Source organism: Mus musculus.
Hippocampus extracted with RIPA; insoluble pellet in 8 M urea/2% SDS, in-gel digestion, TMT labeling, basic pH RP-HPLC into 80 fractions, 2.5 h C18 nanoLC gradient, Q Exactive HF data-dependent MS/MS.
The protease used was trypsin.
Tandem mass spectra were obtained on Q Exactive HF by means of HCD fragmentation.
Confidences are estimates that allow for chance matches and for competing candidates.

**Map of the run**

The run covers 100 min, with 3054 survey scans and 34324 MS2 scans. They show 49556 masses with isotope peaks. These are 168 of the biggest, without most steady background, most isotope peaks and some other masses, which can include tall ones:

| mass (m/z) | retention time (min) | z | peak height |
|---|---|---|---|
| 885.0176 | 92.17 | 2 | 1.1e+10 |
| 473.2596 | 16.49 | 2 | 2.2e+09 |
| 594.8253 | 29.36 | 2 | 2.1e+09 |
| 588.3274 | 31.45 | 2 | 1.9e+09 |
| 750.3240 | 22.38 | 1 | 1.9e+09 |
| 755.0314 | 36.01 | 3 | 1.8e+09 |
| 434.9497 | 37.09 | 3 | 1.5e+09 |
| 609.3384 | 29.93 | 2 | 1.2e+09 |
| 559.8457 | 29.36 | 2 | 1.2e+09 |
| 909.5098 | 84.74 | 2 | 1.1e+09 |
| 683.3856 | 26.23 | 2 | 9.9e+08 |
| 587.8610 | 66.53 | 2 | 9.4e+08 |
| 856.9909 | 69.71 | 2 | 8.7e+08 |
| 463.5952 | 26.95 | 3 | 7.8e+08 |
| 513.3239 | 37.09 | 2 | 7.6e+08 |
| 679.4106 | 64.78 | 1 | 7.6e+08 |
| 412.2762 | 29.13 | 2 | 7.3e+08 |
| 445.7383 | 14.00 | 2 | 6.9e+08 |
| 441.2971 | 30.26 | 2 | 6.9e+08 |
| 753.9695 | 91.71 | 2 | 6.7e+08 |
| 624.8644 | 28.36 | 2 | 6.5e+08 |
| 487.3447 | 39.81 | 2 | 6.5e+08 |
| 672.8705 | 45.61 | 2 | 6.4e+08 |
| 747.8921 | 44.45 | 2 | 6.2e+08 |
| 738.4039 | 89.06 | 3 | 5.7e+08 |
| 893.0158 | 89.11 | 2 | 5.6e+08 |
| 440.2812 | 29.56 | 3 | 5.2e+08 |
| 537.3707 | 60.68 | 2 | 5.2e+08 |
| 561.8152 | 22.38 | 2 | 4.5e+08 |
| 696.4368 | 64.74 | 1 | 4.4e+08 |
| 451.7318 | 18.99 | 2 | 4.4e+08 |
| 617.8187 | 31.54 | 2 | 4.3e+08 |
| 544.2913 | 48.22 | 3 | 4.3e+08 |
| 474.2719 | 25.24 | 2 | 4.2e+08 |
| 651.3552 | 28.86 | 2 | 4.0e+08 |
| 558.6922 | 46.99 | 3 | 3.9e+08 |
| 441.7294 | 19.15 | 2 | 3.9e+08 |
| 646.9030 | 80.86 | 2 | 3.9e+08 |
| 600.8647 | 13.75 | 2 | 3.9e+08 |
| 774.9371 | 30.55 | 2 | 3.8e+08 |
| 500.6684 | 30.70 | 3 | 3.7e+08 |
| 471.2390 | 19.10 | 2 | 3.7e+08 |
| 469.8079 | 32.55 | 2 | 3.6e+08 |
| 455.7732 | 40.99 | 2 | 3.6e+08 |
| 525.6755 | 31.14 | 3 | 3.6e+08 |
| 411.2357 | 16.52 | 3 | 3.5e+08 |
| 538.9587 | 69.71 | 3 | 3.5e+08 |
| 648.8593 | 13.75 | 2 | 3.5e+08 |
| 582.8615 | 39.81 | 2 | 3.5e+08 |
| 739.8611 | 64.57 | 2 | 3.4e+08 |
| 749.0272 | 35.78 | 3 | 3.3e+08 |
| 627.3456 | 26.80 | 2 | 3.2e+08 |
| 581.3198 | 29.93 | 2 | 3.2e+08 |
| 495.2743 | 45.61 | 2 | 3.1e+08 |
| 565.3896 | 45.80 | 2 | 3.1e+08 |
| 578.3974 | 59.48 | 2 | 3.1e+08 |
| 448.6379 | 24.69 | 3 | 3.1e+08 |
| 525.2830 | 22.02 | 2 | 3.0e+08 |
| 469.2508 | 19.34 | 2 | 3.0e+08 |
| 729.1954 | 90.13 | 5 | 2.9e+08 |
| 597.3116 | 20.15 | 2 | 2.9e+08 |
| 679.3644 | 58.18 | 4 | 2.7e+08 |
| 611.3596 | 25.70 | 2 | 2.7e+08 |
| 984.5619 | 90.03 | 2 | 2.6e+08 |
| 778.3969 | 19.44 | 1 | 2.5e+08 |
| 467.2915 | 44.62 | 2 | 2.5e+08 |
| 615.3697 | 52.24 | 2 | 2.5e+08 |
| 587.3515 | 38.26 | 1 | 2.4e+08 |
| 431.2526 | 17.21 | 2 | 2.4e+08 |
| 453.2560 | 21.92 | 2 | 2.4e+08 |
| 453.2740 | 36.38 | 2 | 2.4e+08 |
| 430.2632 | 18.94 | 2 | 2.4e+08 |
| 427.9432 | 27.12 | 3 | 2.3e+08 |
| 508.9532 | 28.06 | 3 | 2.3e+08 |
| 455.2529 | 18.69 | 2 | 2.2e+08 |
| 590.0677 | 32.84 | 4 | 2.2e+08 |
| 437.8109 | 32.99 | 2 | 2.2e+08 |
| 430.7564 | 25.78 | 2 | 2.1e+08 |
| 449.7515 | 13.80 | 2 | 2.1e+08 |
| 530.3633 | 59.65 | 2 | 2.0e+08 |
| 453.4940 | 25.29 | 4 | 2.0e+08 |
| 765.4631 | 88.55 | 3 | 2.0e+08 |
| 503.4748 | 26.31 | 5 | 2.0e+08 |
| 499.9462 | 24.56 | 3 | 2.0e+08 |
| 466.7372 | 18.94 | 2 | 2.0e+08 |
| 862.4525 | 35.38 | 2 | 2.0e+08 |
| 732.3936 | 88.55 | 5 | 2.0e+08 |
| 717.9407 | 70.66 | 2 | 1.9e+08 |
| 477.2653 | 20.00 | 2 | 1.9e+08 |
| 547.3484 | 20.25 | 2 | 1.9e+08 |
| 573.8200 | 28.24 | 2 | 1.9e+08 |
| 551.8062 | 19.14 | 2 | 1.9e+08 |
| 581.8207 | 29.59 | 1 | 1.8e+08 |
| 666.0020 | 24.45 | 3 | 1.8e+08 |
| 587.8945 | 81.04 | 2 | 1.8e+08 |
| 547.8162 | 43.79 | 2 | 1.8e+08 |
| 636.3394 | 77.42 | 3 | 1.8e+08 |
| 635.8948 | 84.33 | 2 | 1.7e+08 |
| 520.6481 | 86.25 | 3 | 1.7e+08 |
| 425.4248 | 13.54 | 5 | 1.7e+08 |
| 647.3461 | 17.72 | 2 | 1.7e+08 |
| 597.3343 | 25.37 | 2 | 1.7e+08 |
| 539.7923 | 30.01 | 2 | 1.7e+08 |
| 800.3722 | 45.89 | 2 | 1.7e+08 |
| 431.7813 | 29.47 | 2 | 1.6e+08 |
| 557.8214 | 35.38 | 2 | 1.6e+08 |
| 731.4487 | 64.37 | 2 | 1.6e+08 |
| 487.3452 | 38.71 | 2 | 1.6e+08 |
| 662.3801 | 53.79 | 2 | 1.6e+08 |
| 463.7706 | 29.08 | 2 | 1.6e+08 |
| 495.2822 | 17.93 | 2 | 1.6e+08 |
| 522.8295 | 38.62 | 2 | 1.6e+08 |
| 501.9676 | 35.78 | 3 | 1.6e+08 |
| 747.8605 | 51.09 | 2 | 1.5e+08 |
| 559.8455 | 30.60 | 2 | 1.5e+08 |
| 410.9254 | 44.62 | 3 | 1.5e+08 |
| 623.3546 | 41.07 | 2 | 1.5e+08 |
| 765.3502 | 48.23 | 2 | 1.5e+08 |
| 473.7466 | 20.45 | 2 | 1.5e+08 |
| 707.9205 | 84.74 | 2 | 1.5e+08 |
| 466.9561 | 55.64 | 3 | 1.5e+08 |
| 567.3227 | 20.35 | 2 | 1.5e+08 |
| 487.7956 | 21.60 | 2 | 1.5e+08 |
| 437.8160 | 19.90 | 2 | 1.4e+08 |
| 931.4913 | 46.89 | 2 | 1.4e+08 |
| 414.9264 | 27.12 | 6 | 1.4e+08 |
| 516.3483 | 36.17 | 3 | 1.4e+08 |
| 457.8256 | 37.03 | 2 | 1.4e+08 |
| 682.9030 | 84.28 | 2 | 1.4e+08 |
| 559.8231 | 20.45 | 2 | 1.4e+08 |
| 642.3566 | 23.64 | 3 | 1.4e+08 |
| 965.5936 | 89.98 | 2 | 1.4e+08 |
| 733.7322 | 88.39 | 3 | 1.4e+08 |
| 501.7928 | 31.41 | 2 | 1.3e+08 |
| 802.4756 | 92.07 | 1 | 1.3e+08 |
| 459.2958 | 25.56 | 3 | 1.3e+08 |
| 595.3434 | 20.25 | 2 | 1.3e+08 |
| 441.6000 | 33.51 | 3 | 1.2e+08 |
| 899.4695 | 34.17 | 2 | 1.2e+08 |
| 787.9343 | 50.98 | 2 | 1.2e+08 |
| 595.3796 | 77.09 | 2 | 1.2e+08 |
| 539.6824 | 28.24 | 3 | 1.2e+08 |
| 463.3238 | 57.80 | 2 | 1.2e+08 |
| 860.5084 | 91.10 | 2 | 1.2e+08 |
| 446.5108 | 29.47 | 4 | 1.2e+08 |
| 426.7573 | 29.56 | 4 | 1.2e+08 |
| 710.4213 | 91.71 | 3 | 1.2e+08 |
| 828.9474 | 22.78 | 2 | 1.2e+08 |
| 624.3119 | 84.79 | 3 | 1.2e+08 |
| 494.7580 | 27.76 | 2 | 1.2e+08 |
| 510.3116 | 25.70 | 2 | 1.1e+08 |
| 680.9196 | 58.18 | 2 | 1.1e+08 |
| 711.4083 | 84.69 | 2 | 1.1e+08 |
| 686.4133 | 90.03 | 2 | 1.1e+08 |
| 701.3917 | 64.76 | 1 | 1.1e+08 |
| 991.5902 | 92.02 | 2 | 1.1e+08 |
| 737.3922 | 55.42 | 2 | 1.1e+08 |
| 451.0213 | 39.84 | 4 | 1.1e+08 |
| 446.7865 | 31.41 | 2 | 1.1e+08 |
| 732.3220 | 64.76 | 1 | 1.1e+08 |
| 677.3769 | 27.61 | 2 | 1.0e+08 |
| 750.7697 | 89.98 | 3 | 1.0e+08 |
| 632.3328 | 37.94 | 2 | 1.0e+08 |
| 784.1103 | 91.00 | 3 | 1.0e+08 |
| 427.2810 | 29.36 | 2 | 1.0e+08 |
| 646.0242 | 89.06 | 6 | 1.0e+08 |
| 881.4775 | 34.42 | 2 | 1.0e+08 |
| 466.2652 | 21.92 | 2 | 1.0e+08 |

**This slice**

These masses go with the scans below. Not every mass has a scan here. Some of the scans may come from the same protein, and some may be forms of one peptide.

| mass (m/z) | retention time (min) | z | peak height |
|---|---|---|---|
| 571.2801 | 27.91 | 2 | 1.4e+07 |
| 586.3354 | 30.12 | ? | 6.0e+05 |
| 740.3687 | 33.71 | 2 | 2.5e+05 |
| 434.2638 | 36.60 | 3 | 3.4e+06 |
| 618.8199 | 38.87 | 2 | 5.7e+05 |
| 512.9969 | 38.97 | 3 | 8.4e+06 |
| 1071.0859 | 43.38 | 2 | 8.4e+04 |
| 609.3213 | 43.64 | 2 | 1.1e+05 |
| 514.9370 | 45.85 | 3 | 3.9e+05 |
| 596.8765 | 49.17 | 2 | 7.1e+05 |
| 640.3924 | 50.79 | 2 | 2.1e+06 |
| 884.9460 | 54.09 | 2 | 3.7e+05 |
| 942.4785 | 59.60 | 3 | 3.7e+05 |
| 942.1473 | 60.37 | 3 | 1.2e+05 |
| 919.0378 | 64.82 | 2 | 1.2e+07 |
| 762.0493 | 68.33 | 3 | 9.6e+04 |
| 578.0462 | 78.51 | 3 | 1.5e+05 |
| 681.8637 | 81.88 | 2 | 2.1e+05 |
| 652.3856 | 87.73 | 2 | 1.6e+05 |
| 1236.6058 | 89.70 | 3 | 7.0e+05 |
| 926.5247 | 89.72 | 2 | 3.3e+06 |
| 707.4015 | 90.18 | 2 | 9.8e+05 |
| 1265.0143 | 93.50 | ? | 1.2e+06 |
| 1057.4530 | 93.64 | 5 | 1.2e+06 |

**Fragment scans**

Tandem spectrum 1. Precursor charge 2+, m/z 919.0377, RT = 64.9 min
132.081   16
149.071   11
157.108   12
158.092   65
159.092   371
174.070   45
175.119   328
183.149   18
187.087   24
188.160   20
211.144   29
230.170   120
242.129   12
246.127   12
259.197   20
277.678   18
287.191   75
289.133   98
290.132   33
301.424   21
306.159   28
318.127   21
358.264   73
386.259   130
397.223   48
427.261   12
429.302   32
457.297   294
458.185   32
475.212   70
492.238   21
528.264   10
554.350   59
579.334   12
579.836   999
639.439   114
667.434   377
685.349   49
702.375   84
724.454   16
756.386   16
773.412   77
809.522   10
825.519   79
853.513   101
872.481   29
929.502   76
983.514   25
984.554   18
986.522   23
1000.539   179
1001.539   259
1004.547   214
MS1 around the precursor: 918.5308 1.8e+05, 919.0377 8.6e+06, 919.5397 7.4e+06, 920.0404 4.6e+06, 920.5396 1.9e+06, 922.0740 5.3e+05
Interpreted peaks: none
Candidate sequences: no confident match

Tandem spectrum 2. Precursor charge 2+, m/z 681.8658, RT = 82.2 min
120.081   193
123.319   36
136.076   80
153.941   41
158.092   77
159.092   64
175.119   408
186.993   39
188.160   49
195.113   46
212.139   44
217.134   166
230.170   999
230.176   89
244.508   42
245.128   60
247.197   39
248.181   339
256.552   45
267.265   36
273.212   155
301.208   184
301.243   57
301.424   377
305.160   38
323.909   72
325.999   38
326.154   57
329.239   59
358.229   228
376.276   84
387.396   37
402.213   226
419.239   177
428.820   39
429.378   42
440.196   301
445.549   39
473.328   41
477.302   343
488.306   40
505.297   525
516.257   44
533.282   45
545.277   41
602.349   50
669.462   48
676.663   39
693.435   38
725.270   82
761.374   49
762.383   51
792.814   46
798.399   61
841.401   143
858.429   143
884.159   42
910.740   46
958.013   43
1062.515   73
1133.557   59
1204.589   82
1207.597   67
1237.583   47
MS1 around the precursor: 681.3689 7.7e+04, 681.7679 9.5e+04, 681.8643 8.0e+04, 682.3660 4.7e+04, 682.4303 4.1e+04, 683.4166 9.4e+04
Interpreted peaks:
ion	m/z
y1	175.119
y3	419.239
y4	533.282
y6	761.374
y7	858.429
y9	1062.515
b1	301.208
b2	358.229
b3	505.297
b4	602.349
y1-17	158.092
y2-17	305.160
y3-17	402.213
y4-17	516.257
y7-17	841.401
a1	273.212
a3	477.302
int PP	195.113
int FP-28	217.134
int FP	245.128
int PPM	326.154
int PPMN	440.196
F immonium	120.081
tag ion	230.170
Candidate sequences:
* [TMT6plex]-AGFPPMNPFR, 95%

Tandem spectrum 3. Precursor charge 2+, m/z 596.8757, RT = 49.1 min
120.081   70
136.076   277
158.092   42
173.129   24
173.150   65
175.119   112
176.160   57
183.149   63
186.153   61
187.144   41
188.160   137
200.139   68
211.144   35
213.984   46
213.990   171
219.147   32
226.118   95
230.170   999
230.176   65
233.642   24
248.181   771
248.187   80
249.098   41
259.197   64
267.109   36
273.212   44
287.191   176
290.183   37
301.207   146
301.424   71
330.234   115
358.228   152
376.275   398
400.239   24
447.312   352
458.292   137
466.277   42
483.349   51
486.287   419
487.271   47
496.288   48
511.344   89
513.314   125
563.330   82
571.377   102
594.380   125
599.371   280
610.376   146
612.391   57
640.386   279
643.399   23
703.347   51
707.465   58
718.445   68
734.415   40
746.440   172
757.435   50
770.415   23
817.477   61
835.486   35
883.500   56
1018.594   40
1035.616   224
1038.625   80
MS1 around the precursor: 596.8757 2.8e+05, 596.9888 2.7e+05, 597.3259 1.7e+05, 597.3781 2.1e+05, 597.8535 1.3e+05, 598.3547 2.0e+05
Interpreted peaks:
ion	m/z
y1	376.275
y2	447.312
y3	594.380
y4	707.465
b1	287.191
b2	358.228
b3	486.287
b4	599.371
b5	746.440
b6	817.477
a1	259.197
a2	330.234
a3	458.292
a4	571.377
a5	718.445
F immonium	120.081
tag ion	230.170
Candidate sequences:
* [TMT6plex]-GAQLFAK[TMT6plex], 99%

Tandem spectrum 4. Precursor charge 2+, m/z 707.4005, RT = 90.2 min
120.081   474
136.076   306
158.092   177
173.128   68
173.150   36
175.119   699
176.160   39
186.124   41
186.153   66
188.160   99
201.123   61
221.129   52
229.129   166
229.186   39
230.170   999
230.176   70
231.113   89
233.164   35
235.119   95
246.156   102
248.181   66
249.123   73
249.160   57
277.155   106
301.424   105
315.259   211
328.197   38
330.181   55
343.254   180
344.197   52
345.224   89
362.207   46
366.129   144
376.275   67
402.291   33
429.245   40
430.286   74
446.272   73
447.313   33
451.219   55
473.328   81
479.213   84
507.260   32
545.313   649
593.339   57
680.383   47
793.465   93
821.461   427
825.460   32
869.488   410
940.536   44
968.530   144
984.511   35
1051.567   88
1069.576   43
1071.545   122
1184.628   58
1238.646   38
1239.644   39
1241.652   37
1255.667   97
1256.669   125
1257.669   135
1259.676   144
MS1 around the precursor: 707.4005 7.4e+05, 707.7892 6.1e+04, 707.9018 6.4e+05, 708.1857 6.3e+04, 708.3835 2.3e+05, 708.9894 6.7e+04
Interpreted peaks:
ion	m/z
y1	175.119
y2	246.156
y3	345.224
y4	446.272
y5	593.339
y7	869.488
y8	984.511
y9	1071.545
b1	343.254
b2	430.286
b3	545.313
b5	821.461
b6	968.530
b7	1069.576
y1-17	158.092
y2-17	229.129
y3-17	328.197
y4-17	429.245
b7-18	1051.567
a1	315.259
a2	402.291
a5	793.465
a6	940.536
int TV-28	173.128
int TV	201.123
int FT-28	221.129
int FT-18	231.113
int FT	249.123
int YL-28	249.160
int YL	277.155
int LFT-18	344.197
int LFT	362.207
int SDY	366.129
int SDYL	479.213
F immonium	120.081
Y immonium	136.076
tag ion	230.170
Candidate sequences:
* [TMT6plex]-LSDYLFTVAR, 99%

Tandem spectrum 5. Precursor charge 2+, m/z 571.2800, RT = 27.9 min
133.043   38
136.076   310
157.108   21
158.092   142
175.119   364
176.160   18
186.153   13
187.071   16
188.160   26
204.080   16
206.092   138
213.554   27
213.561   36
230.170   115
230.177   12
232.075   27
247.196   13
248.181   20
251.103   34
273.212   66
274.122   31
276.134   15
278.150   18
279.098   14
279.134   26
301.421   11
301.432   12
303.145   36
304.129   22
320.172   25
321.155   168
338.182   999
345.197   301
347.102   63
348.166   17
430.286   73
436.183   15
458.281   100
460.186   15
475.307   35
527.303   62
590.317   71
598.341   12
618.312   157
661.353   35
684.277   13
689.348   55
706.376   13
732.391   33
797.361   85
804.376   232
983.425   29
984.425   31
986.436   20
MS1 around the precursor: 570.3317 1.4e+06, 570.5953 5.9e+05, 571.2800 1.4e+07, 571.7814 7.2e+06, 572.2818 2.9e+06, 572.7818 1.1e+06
Interpreted peaks:
ion	m/z
y1	175.119
y2	338.182
y5	684.277
y6	797.361
b1	345.197
b2	458.281
b3	618.312
b4	689.348
b5	804.376
y1-18	157.108
y1-17	158.092
y2-18	320.172
y2-17	321.155
y3-17	436.183
a2	430.286
a3	590.317
a4	661.353
int AD	187.071
int C[Carbamidomethyl]A-28	204.080
int C[Carbamidomethyl]A	232.075
int DY-28	251.103
int LC[Carbamidomethyl]	274.122
int DY	279.098
int C[Carbamidomethyl]AD	347.102
int LC[Carbamidomethyl]AD	460.186
C(cam) immonium	133.043
Y immonium	136.076
tag ion	230.170
Candidate sequences:
* [TMT6plex]-DLC[Carbamidomethyl]ADYR, 99%

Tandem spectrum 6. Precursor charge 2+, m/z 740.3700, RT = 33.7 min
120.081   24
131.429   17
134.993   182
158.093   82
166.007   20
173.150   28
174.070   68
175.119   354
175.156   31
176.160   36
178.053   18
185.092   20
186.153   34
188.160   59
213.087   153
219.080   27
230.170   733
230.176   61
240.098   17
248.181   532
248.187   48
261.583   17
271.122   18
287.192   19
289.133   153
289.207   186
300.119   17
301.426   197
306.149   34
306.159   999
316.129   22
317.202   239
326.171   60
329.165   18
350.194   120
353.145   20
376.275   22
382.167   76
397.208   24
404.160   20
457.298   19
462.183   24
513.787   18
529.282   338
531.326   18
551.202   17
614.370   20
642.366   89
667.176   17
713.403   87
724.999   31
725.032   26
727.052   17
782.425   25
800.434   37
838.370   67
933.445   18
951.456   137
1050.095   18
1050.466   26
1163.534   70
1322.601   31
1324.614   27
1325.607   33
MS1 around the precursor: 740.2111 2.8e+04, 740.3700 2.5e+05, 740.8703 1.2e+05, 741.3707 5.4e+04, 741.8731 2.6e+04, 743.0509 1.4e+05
Interpreted peaks:
ion	m/z
y1	175.119
y2	306.159
y8	838.370
y9	951.456
y11	1163.534
b1	317.202
b3	529.282
b4	642.366
b5	713.403
b6	800.434
y1-17	158.093
y2-17	289.133
y3-17	404.160
y9-18	933.445
b6-18	782.425
a1	289.207
a4	614.370
int PD-28	185.092
int PD	213.087
int PDI	326.171
int PDIA	397.208
tag ion	230.170
Candidate sequences:
* [TMT6plex]-SPDIASASTDMR, 99%

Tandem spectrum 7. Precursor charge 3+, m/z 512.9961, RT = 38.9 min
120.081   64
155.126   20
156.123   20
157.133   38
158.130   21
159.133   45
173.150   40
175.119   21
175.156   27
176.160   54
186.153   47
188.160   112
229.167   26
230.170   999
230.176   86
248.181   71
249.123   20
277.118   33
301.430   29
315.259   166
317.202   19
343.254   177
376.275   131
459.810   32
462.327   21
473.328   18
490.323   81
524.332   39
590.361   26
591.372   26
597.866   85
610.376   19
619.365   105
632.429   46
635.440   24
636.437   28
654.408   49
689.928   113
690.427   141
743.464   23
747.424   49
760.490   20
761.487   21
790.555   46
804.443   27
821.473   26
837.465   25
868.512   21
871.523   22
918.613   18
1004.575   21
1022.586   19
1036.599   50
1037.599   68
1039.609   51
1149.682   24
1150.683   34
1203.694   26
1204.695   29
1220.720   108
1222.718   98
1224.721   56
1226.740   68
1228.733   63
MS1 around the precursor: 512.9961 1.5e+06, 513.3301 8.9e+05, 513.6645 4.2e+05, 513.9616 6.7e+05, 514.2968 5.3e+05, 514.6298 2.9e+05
Interpreted peaks:
ion	m/z
y1	376.275
y3	790.555
y4	918.613
y4^2	459.810
y5^2	524.332
y6^2	597.866
b1	343.254
b2	490.323
b3	619.365
b4	747.424
b5	804.443
a1	315.259
a2	462.327
a3	591.372
F immonium	120.081
tag ion	230.170
Candidate sequences:
* [TMT6plex]-IFEQGK[TMT6plex]K[TMT6plex], 99%

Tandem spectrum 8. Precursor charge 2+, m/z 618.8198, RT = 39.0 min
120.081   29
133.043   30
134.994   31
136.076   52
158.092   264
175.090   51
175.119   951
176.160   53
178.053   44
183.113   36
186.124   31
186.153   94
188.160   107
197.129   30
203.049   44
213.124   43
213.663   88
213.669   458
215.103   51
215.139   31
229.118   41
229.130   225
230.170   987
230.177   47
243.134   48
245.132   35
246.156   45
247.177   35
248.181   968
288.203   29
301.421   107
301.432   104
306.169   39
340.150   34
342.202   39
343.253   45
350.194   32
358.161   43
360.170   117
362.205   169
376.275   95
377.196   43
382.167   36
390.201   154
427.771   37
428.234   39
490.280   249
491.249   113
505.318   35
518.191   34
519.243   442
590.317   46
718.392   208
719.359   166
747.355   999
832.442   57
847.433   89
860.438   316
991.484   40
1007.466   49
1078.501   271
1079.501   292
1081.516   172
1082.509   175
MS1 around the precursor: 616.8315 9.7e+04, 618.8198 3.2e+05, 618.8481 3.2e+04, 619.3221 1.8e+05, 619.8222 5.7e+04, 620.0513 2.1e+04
Interpreted peaks:
ion	m/z
y1	175.119
y2	246.156
y3	377.196
y4	490.280
y6	718.392
y7	847.433
b1	390.201
b2	519.243
b4	747.355
b5	860.438
b6	991.484
y1-17	158.092
y2-17	229.130
y3-17	360.170
a1	362.205
a2	491.249
a3	590.317
a4	719.359
a5	832.442
int EL-28	215.139
int EV	229.118
int EL	243.134
int LM	245.132
int EVE-18	340.150
int VEL	342.202
int EVE	358.161
C(cam) immonium	133.043
tag ion	230.170
Candidate sequences:
* [TMT6plex]-C[Carbamidomethyl]EVELMAR, 99%

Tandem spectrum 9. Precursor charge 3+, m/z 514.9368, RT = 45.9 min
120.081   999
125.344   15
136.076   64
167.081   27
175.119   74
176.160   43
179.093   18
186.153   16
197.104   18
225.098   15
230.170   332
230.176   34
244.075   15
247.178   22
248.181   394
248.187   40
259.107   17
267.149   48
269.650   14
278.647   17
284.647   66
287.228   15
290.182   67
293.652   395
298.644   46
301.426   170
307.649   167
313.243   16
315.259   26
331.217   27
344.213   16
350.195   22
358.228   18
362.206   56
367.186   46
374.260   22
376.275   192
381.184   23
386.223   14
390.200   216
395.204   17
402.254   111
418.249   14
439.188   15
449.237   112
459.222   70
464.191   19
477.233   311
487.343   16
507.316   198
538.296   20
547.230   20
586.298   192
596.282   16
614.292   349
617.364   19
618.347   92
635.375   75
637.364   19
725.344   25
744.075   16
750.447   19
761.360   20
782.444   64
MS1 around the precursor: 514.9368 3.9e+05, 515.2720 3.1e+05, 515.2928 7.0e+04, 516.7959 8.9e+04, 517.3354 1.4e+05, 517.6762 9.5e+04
Interpreted peaks:
ion	m/z
y1	376.275
y2	507.316
y3	635.375
y4	782.444
b1	390.200
b2	477.233
b3	614.292
b3^2	307.649
b4	761.360
b4^2	381.184
y3-18	617.364
y3-17	618.347
b2-18	459.222
b3-18	596.282
b3-18^2	298.644
a1	362.206
a2	449.237
a3	586.298
int SH-28	197.104
int SH	225.098
F immonium	120.081
tag ion	230.170
Candidate sequences:
* [TMT6plex]-C[Carbamidomethyl]SHFFQMK[TMT6plex], 99%

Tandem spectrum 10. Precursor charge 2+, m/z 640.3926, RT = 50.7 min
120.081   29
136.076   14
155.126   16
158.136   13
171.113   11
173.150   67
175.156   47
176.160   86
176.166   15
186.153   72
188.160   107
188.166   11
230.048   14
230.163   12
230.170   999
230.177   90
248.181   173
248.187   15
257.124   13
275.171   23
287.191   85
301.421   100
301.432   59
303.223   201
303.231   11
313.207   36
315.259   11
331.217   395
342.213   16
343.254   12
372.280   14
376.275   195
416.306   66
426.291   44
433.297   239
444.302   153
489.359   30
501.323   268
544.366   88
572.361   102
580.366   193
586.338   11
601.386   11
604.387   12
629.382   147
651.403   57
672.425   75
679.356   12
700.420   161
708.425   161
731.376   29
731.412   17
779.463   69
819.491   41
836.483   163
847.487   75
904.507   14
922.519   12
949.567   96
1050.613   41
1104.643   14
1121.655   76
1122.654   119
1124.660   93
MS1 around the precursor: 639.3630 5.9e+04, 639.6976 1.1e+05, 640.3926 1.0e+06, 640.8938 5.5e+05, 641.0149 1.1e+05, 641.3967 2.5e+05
Interpreted peaks:
ion	m/z
y1	376.275
y2	433.297
y3	580.366
y4	651.403
y5	708.425
y6	779.463
y7	836.483
y8	949.567
b1	331.217
b2	444.302
b3	501.323
b4	572.361
b5	629.382
b6	700.420
b7	847.487
b8	904.507
b2-18	426.291
a1	303.223
a2	416.306
a4	544.366
a5	601.386
a6	672.425
a7	819.491
int LG	171.113
int GAGA	257.124
F immonium	120.081
tag ion	230.170
Candidate sequences:
* [TMT6plex]-TLGAGAFGK[TMT6plex], 99%

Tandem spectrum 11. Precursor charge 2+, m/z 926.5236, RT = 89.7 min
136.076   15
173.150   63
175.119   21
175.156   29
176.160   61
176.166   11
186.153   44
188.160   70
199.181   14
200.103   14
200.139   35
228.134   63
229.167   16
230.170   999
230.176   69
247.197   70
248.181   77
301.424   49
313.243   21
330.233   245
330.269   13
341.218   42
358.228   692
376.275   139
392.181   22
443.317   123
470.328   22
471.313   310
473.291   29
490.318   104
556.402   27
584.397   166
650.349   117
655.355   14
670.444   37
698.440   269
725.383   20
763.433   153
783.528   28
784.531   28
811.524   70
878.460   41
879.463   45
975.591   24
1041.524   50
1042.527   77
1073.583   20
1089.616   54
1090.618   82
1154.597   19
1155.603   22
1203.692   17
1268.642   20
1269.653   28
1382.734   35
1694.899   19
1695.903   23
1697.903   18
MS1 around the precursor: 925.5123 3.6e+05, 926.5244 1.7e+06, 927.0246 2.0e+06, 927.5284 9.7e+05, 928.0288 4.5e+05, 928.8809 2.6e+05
Interpreted peaks:
ion	m/z
y1	376.275
y2	490.318
y3	650.349
y4	763.433
y5	878.460
y6	1041.524
y7	1154.597
y8	1268.642
b1	358.228
b2	471.313
b3	584.397
b4	698.440
b5	811.524
b7	1089.616
y2-17	473.291
a1	330.233
a2	443.317
a3	556.402
a4	670.444
a5	783.528
int LN-28	200.139
int LN	228.134
int ILN	341.218
int IYD	392.181
Y immonium	136.076
tag ion	230.170
a5 M+1	784.531
y5 M+1	879.463
y7 M+1	1155.603
y8 M+1	1269.653
Candidate sequences:
* [TMT6plex]-QILNIYDLC[Carbamidomethyl]NK[TMT6plex], 99%

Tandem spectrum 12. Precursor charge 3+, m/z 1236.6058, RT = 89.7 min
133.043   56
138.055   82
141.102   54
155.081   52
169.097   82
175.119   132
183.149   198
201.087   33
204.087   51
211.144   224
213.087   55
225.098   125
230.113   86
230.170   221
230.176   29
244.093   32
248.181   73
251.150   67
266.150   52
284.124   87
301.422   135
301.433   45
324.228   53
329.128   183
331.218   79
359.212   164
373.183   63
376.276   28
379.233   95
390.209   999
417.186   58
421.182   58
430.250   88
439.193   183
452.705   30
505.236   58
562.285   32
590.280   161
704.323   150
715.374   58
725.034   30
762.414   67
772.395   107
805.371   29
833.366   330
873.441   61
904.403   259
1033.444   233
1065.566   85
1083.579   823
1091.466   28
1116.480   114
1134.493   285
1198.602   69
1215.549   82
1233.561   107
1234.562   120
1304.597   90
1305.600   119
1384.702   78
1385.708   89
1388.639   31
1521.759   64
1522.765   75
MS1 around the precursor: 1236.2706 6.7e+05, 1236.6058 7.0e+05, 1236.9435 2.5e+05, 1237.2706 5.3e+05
Interpreted peaks:
ion	m/z
y1	175.119
y4	390.209
y5	505.236
y7	715.374
y8	772.395
y9	873.441
y11	1083.579
y12	1198.602
y14	1384.702
y15	1521.759
b1	359.212
b2	430.250
b3	590.280
b4	704.323
b5	833.366
b6	904.403
b7	1033.444
b8	1134.493
b9	1233.561
b10	1304.597
y4-17	373.183
y11-18	1065.566
b8-18	1116.480
b9-18	1215.549
a1	331.218
a3	562.285
a5	805.371
int PA-28	141.102
int GP	155.081
int PA	169.097
int PL-28	183.149
int EA	201.087
int PL	211.144
int DP	213.087
int HS	225.098
int TQ	230.113
int NE	244.093
int IH	251.150
int PAP	266.150
int PLI	324.228
int C[Carbamidomethyl]PA	329.128
int PAPL	379.233
int HSVD	439.193
C(cam) immonium	133.043
tag ion	230.170
b9 M+1	1234.562
b10 M+1	1305.600
y14 M+1	1385.708
y15 M+1	1522.765
Candidate sequences:
* [TMT6plex]-EAC[Carbamidomethyl]NEAETVATQC[Carbamidomethyl]PAPLIHSVDPLTGPIDGGTR with an M+2 precursor, 80%
* [TMT6plex]-EAC[Carbamidomethyl]NEAETVATQ[Deamidated]C[Carbamidomethyl]PAPLIHSVDPLTGPIDGGTR with an M+1 precursor, 20%
The extra dalton could be deamidation or an isotope peak.

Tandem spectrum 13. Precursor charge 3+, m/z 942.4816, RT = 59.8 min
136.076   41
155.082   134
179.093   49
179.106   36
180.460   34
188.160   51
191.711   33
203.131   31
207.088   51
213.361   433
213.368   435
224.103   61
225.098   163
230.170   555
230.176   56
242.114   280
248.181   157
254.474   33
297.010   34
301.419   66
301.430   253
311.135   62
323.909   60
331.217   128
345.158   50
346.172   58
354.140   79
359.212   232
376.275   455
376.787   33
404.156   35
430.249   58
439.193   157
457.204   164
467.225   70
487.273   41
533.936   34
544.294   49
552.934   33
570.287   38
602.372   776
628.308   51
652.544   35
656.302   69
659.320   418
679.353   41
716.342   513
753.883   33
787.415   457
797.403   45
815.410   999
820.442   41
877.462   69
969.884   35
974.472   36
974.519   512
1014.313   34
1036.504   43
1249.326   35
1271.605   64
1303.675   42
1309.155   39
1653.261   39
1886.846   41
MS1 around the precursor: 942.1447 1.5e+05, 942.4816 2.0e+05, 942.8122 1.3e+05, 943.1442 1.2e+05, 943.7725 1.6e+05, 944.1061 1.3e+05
Interpreted peaks:
ion	m/z
y1	376.275
y3	602.372
y5	820.442
y6	877.462
y7	974.519
y10	1303.675
b1	359.212
b2	430.249
b3	487.273
b4	544.294
b5	659.320
b6	716.342
b7	815.410
b12	1271.605
b7-18	797.403
a1	331.217
a7	787.415
int PG	155.082
int HS-18	207.088
int PGS-18	224.103
int HS	225.098
int PGS	242.114
int HSE	354.140
int PGSSQ	457.204
int LHSE	467.225
int PGSSQL	570.287
tag ion	230.170
Candidate sequences:
* [TMT6plex]-EAGGN[Deamidated]GVPGSSQLHSELPGSMPEK[TMT6plex] with an M+1 precursor, 90%

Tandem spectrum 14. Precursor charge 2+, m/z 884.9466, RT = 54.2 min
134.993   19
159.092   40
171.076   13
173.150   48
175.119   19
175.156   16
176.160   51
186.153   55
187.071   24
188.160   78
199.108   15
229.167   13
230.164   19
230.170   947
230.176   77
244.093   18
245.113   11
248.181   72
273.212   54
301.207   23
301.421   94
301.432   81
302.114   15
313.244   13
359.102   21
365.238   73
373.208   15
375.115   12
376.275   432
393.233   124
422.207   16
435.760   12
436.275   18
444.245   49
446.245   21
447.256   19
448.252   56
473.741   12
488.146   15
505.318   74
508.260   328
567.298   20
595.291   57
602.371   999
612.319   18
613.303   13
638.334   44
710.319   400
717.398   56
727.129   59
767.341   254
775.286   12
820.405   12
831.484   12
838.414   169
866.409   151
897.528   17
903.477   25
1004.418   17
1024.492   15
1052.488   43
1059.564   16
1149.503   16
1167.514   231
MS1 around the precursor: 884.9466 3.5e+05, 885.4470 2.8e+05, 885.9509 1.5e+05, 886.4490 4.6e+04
Interpreted peaks:
ion	m/z
y1	376.275
y2	505.318
y3	602.371
y4	717.398
y5	903.477
y7	1059.564
b1	393.233
b2	508.260
b3	595.291
b4	710.319
b5	767.341
b6	866.409
b7	1052.488
b8	1167.514
b8-18	1149.503
a1	365.238
a3	567.298
a6	838.414
a7	1024.492
int WD	302.114
int DSDG	375.115
W immonium	159.092
tag ion	230.170
Candidate sequences:
* [TMT6plex]-YDSDGVWDPEK[TMT6plex], 99%

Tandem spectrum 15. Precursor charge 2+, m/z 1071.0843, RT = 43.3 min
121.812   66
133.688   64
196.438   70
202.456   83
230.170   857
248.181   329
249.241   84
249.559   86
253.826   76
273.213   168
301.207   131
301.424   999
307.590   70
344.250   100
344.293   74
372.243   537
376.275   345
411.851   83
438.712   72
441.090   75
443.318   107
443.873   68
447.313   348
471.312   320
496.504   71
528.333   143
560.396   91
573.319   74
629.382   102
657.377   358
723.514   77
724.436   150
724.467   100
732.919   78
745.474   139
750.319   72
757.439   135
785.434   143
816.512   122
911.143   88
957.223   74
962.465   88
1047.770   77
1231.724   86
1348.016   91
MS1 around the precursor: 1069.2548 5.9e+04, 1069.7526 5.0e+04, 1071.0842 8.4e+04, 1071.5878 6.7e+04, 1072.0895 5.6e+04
Interpreted peaks:
ion	m/z
y1	376.275
y2	447.313
y3	560.396
y5	745.474
y6	816.512
b1	301.207
b2	372.243
b3	471.312
b4	528.333
b5	657.377
b6	785.434
a1	273.213
a2	344.250
a3	443.318
a5	629.382
a6	757.439
tag ion	230.170
Candidate sequences:
* [TMT6plex]-AAVGEQGPQEEAGQLAK[TMT6plex], 99%

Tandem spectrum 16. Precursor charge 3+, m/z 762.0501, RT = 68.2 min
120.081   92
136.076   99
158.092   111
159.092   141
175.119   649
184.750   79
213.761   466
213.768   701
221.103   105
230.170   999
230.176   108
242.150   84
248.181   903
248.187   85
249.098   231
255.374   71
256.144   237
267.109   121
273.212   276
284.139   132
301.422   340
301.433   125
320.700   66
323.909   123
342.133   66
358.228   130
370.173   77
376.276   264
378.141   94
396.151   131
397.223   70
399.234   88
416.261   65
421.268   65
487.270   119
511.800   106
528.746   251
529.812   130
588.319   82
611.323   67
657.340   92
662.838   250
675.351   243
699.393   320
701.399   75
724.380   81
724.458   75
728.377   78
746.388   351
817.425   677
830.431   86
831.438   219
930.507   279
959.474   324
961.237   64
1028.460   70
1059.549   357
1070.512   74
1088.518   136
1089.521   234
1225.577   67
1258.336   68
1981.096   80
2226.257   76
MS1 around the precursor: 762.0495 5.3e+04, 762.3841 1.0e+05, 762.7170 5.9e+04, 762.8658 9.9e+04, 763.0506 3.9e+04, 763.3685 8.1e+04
Interpreted peaks:
ion	m/z
y1	175.119
y3	416.261
y5	699.393
y6	830.431
y7	959.474
y8	1088.518
y9	1225.577
b1	358.228
b2	487.270
b3	588.319
b4	675.351
b5	746.388
b6	817.425
b7	930.507
b8	1059.549
y1-17	158.092
y3-17	399.234
y8-18	1070.512
b4-18	657.340
b5-18	728.377
int EHE-18	378.141
int EHE	396.151
int PWL	397.223
W immonium	159.092
tag ion	230.170
Candidate sequences:
* [TMT6plex]-QETSAALEHEEMPWLQR, 99%

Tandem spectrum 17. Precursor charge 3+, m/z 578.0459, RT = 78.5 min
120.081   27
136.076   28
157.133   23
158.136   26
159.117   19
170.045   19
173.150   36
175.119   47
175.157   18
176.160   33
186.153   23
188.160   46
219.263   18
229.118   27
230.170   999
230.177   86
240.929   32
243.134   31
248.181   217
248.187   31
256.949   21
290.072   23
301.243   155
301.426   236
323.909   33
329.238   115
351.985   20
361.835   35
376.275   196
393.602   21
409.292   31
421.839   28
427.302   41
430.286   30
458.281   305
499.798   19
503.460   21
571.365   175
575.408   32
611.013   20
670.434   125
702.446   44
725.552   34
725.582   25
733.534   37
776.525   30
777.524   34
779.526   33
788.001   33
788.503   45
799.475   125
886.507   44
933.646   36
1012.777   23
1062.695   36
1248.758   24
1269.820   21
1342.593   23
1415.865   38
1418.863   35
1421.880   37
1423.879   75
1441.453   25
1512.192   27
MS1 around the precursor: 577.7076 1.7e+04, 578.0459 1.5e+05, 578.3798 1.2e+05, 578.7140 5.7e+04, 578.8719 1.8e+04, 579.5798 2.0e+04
Interpreted peaks:
ion	m/z
y1	376.275
y2	733.534
y4	933.646
y5	1062.695
y8^2	702.446
b1	329.238
b2	458.281
b3	571.365
b4	670.434
b5	799.475
b6	886.507
a1	301.243
a2	430.286
tag ion	230.170
Candidate sequences:
* [TMT6plex]-VELVESLK[TMT6plex]K[TMT6plex], 99%

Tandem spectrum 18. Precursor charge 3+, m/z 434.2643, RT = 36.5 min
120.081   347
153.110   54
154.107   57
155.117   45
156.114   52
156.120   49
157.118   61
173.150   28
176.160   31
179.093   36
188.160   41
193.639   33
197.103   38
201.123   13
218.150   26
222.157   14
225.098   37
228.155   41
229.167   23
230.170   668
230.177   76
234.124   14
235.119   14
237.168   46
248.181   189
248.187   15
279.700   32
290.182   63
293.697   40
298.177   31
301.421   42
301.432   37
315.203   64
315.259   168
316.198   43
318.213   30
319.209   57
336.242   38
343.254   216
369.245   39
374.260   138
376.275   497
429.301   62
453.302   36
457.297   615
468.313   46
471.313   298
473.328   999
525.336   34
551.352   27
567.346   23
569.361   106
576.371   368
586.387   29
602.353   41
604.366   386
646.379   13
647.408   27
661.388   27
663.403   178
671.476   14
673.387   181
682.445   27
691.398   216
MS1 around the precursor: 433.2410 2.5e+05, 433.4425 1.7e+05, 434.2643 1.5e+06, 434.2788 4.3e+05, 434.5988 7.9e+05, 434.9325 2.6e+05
Interpreted peaks:
ion	m/z
y1	376.275
y2	473.328
y2^2	237.168
b1	343.254
b2	457.297
b3	604.366
b4	691.398
b4-18	673.387
a1	315.259
a2	429.301
a3	576.371
a4	663.403
int SH-28	197.103
int SH	225.098
int HP	235.119
F immonium	120.081
tag ion	230.170
Candidate sequences:
* [TMT6plex]-INFSHPK[TMT6plex], 98%

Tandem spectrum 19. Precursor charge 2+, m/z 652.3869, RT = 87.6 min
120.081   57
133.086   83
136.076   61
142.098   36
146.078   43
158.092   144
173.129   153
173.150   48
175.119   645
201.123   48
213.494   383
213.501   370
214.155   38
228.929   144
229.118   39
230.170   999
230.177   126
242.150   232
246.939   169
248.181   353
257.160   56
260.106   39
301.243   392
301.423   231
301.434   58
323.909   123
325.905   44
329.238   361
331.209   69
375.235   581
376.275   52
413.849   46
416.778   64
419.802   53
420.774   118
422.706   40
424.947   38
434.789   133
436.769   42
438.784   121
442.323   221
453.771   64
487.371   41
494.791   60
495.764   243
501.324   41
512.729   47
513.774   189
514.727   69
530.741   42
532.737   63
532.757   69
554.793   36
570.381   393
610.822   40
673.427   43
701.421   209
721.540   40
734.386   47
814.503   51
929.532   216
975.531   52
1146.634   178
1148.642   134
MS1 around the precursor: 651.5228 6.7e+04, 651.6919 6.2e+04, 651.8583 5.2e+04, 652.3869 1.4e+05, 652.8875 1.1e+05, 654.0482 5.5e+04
Interpreted peaks:
ion	m/z
y1	175.119
y3	375.235
y6	734.386
y8	975.531
b1	329.238
b2	442.323
b3	570.381
b4	701.421
b5	814.503
b6	929.532
y1-17	158.092
y2-17	257.160
a1	301.243
a4	673.427
tag ion	230.170
Candidate sequences:
* [TMT6plex]-VLQMLDTVR, 99%

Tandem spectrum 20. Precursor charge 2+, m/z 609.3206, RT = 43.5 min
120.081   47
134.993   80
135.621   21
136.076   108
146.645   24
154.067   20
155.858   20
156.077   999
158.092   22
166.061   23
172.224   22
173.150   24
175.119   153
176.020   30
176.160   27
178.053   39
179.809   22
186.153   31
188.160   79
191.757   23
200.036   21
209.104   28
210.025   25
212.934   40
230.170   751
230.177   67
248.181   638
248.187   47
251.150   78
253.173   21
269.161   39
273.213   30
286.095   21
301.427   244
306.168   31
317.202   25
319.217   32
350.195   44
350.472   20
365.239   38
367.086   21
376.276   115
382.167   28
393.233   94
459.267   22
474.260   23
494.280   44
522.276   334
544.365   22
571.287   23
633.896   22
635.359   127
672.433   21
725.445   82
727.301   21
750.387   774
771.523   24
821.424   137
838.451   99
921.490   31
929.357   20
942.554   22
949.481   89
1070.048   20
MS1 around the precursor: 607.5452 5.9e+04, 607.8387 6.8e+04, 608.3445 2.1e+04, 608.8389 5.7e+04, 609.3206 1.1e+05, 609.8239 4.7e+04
Interpreted peaks:
ion	m/z
y1	156.077
y2	269.161
b1	393.233
b2	522.276
b3	635.359
b4	750.387
b5	821.424
b6	949.481
y2-18	251.150
a1	365.239
a2	494.280
a6	921.490
Y immonium	136.076
tag ion	230.170
Candidate sequences:
* [TMT6plex]-YELDAQLH, 99%

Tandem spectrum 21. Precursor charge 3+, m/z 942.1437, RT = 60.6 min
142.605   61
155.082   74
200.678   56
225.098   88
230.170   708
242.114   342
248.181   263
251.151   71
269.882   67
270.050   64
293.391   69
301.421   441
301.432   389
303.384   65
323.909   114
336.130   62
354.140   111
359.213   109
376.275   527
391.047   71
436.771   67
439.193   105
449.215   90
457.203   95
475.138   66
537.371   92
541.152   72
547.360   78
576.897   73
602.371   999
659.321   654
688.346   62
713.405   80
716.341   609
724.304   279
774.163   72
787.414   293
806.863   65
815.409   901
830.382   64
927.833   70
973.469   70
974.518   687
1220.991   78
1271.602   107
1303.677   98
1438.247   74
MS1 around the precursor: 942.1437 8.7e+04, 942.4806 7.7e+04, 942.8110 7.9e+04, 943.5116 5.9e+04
Interpreted peaks:
ion	m/z
y1	376.275
y3	602.371
y7	974.518
y10	1303.677
b1	359.213
b5	659.321
b6	716.341
b7	815.409
b12	1271.602
a6	688.346
a7	787.414
int PG	155.082
int HS	225.098
int PGS	242.114
int LH	251.151
int HSE-18	336.130
int HSE	354.140
int PGSSQ	457.203
tag ion	230.170
Candidate sequences:
* [TMT6plex]-EAGGN[Deamidated]GVPGSSQLHSELPGSMPEK[TMT6plex], 85%

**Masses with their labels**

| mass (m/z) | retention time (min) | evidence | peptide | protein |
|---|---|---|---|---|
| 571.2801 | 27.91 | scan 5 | [TMT6plex]-DLC[Carbamidomethyl]ADYR | Grm7 |
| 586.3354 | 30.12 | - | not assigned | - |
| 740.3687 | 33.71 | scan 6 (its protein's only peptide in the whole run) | [TMT6plex]-SPDIASASTDMR | Cobll1 (rests on one peptide) |
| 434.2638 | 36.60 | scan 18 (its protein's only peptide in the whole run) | [TMT6plex]-INFSHPK[TMT6plex] | Rcan2 (rests on one peptide) |
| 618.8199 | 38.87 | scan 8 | [TMT6plex]-C[Carbamidomethyl]EVELMAR | Kidins220 |
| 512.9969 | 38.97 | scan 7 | [TMT6plex]-IFEQGK[TMT6plex]K[TMT6plex] | Grm7 (or a close relative) |
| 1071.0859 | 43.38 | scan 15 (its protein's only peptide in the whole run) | [TMT6plex]-AAVGEQGPQEEAGQLAK[TMT6plex] | Drc3 (rests on one peptide) |
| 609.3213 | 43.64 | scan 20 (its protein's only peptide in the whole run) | [TMT6plex]-YELDAQLH | Rhbdf1 (rests on one peptide) |
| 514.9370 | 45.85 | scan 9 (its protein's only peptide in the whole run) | [TMT6plex]-C[Carbamidomethyl]SHFFQMK[TMT6plex] | Mapk8ip2 (rests on one peptide) |
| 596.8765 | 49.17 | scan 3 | [TMT6plex]-GAQLFAK[TMT6plex] | Synpo2 |
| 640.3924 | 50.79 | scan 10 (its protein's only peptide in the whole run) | [TMT6plex]-TLGAGAFGK[TMT6plex] | Kit (or a close relative) (rests on one peptide) |
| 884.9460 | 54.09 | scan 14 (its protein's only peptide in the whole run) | [TMT6plex]-YDSDGVWDPEK[TMT6plex] | Eif4enif1 (rests on one peptide) |
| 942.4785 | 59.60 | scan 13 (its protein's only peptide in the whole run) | [TMT6plex]-EAGGN[Deamidated]GVPGSSQLHSELPGSMPEK[TMT6plex] with an M+1 precursor | Rtn3 (rests on one peptide) |
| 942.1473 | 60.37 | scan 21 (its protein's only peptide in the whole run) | [TMT6plex]-EAGGN[Deamidated]GVPGSSQLHSELPGSMPEK[TMT6plex] | Rtn3 (rests on one peptide) |
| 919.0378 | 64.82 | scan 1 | not assigned | - |
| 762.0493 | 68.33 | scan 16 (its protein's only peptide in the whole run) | [TMT6plex]-QETSAALEHEEMPWLQR | Tbc1d31 (rests on one peptide) |
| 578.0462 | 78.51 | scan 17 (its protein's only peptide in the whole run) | [TMT6plex]-VELVESLK[TMT6plex]K[TMT6plex] | Aup1 (rests on one peptide) |
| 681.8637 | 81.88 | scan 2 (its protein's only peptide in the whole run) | [TMT6plex]-AGFPPMNPFR | Gprasp1 (rests on one peptide) |
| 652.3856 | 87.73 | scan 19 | [TMT6plex]-VLQMLDTVR | Kidins220 |
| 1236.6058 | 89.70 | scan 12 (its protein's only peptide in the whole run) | [TMT6plex]-EAC[Carbamidomethyl]NEAETVATQC[Carbamidomethyl]PAPLIHSVDPLTGPIDGGTR with an M+2 precursor (uncertain) | Plxnb1 (rests on one peptide) |
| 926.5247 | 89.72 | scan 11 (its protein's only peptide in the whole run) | [TMT6plex]-QILNIYDLC[Carbamidomethyl]NK[TMT6plex] | Vps11 (rests on one peptide) |
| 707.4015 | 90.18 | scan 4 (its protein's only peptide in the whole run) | [TMT6plex]-LSDYLFTVAR | Mmab (rests on one peptide) |
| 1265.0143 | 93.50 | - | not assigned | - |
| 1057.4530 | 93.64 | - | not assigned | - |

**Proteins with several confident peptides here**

- Scans 5 and 7: 2 peptides of Metabotropic glutamate receptor 7 (Grm7, Q68ED2). These scans cover residues 428-434 and 683-689 of its 915 residues. 1 of the peptides could also come from a close relative.
- Scans 8 and 19: 2 peptides of Kinase D-interacting substrate of 220 kDa (Kidins220, E9Q9B7). These scans cover residues 747-754 and 784-792 of its 1793 residues.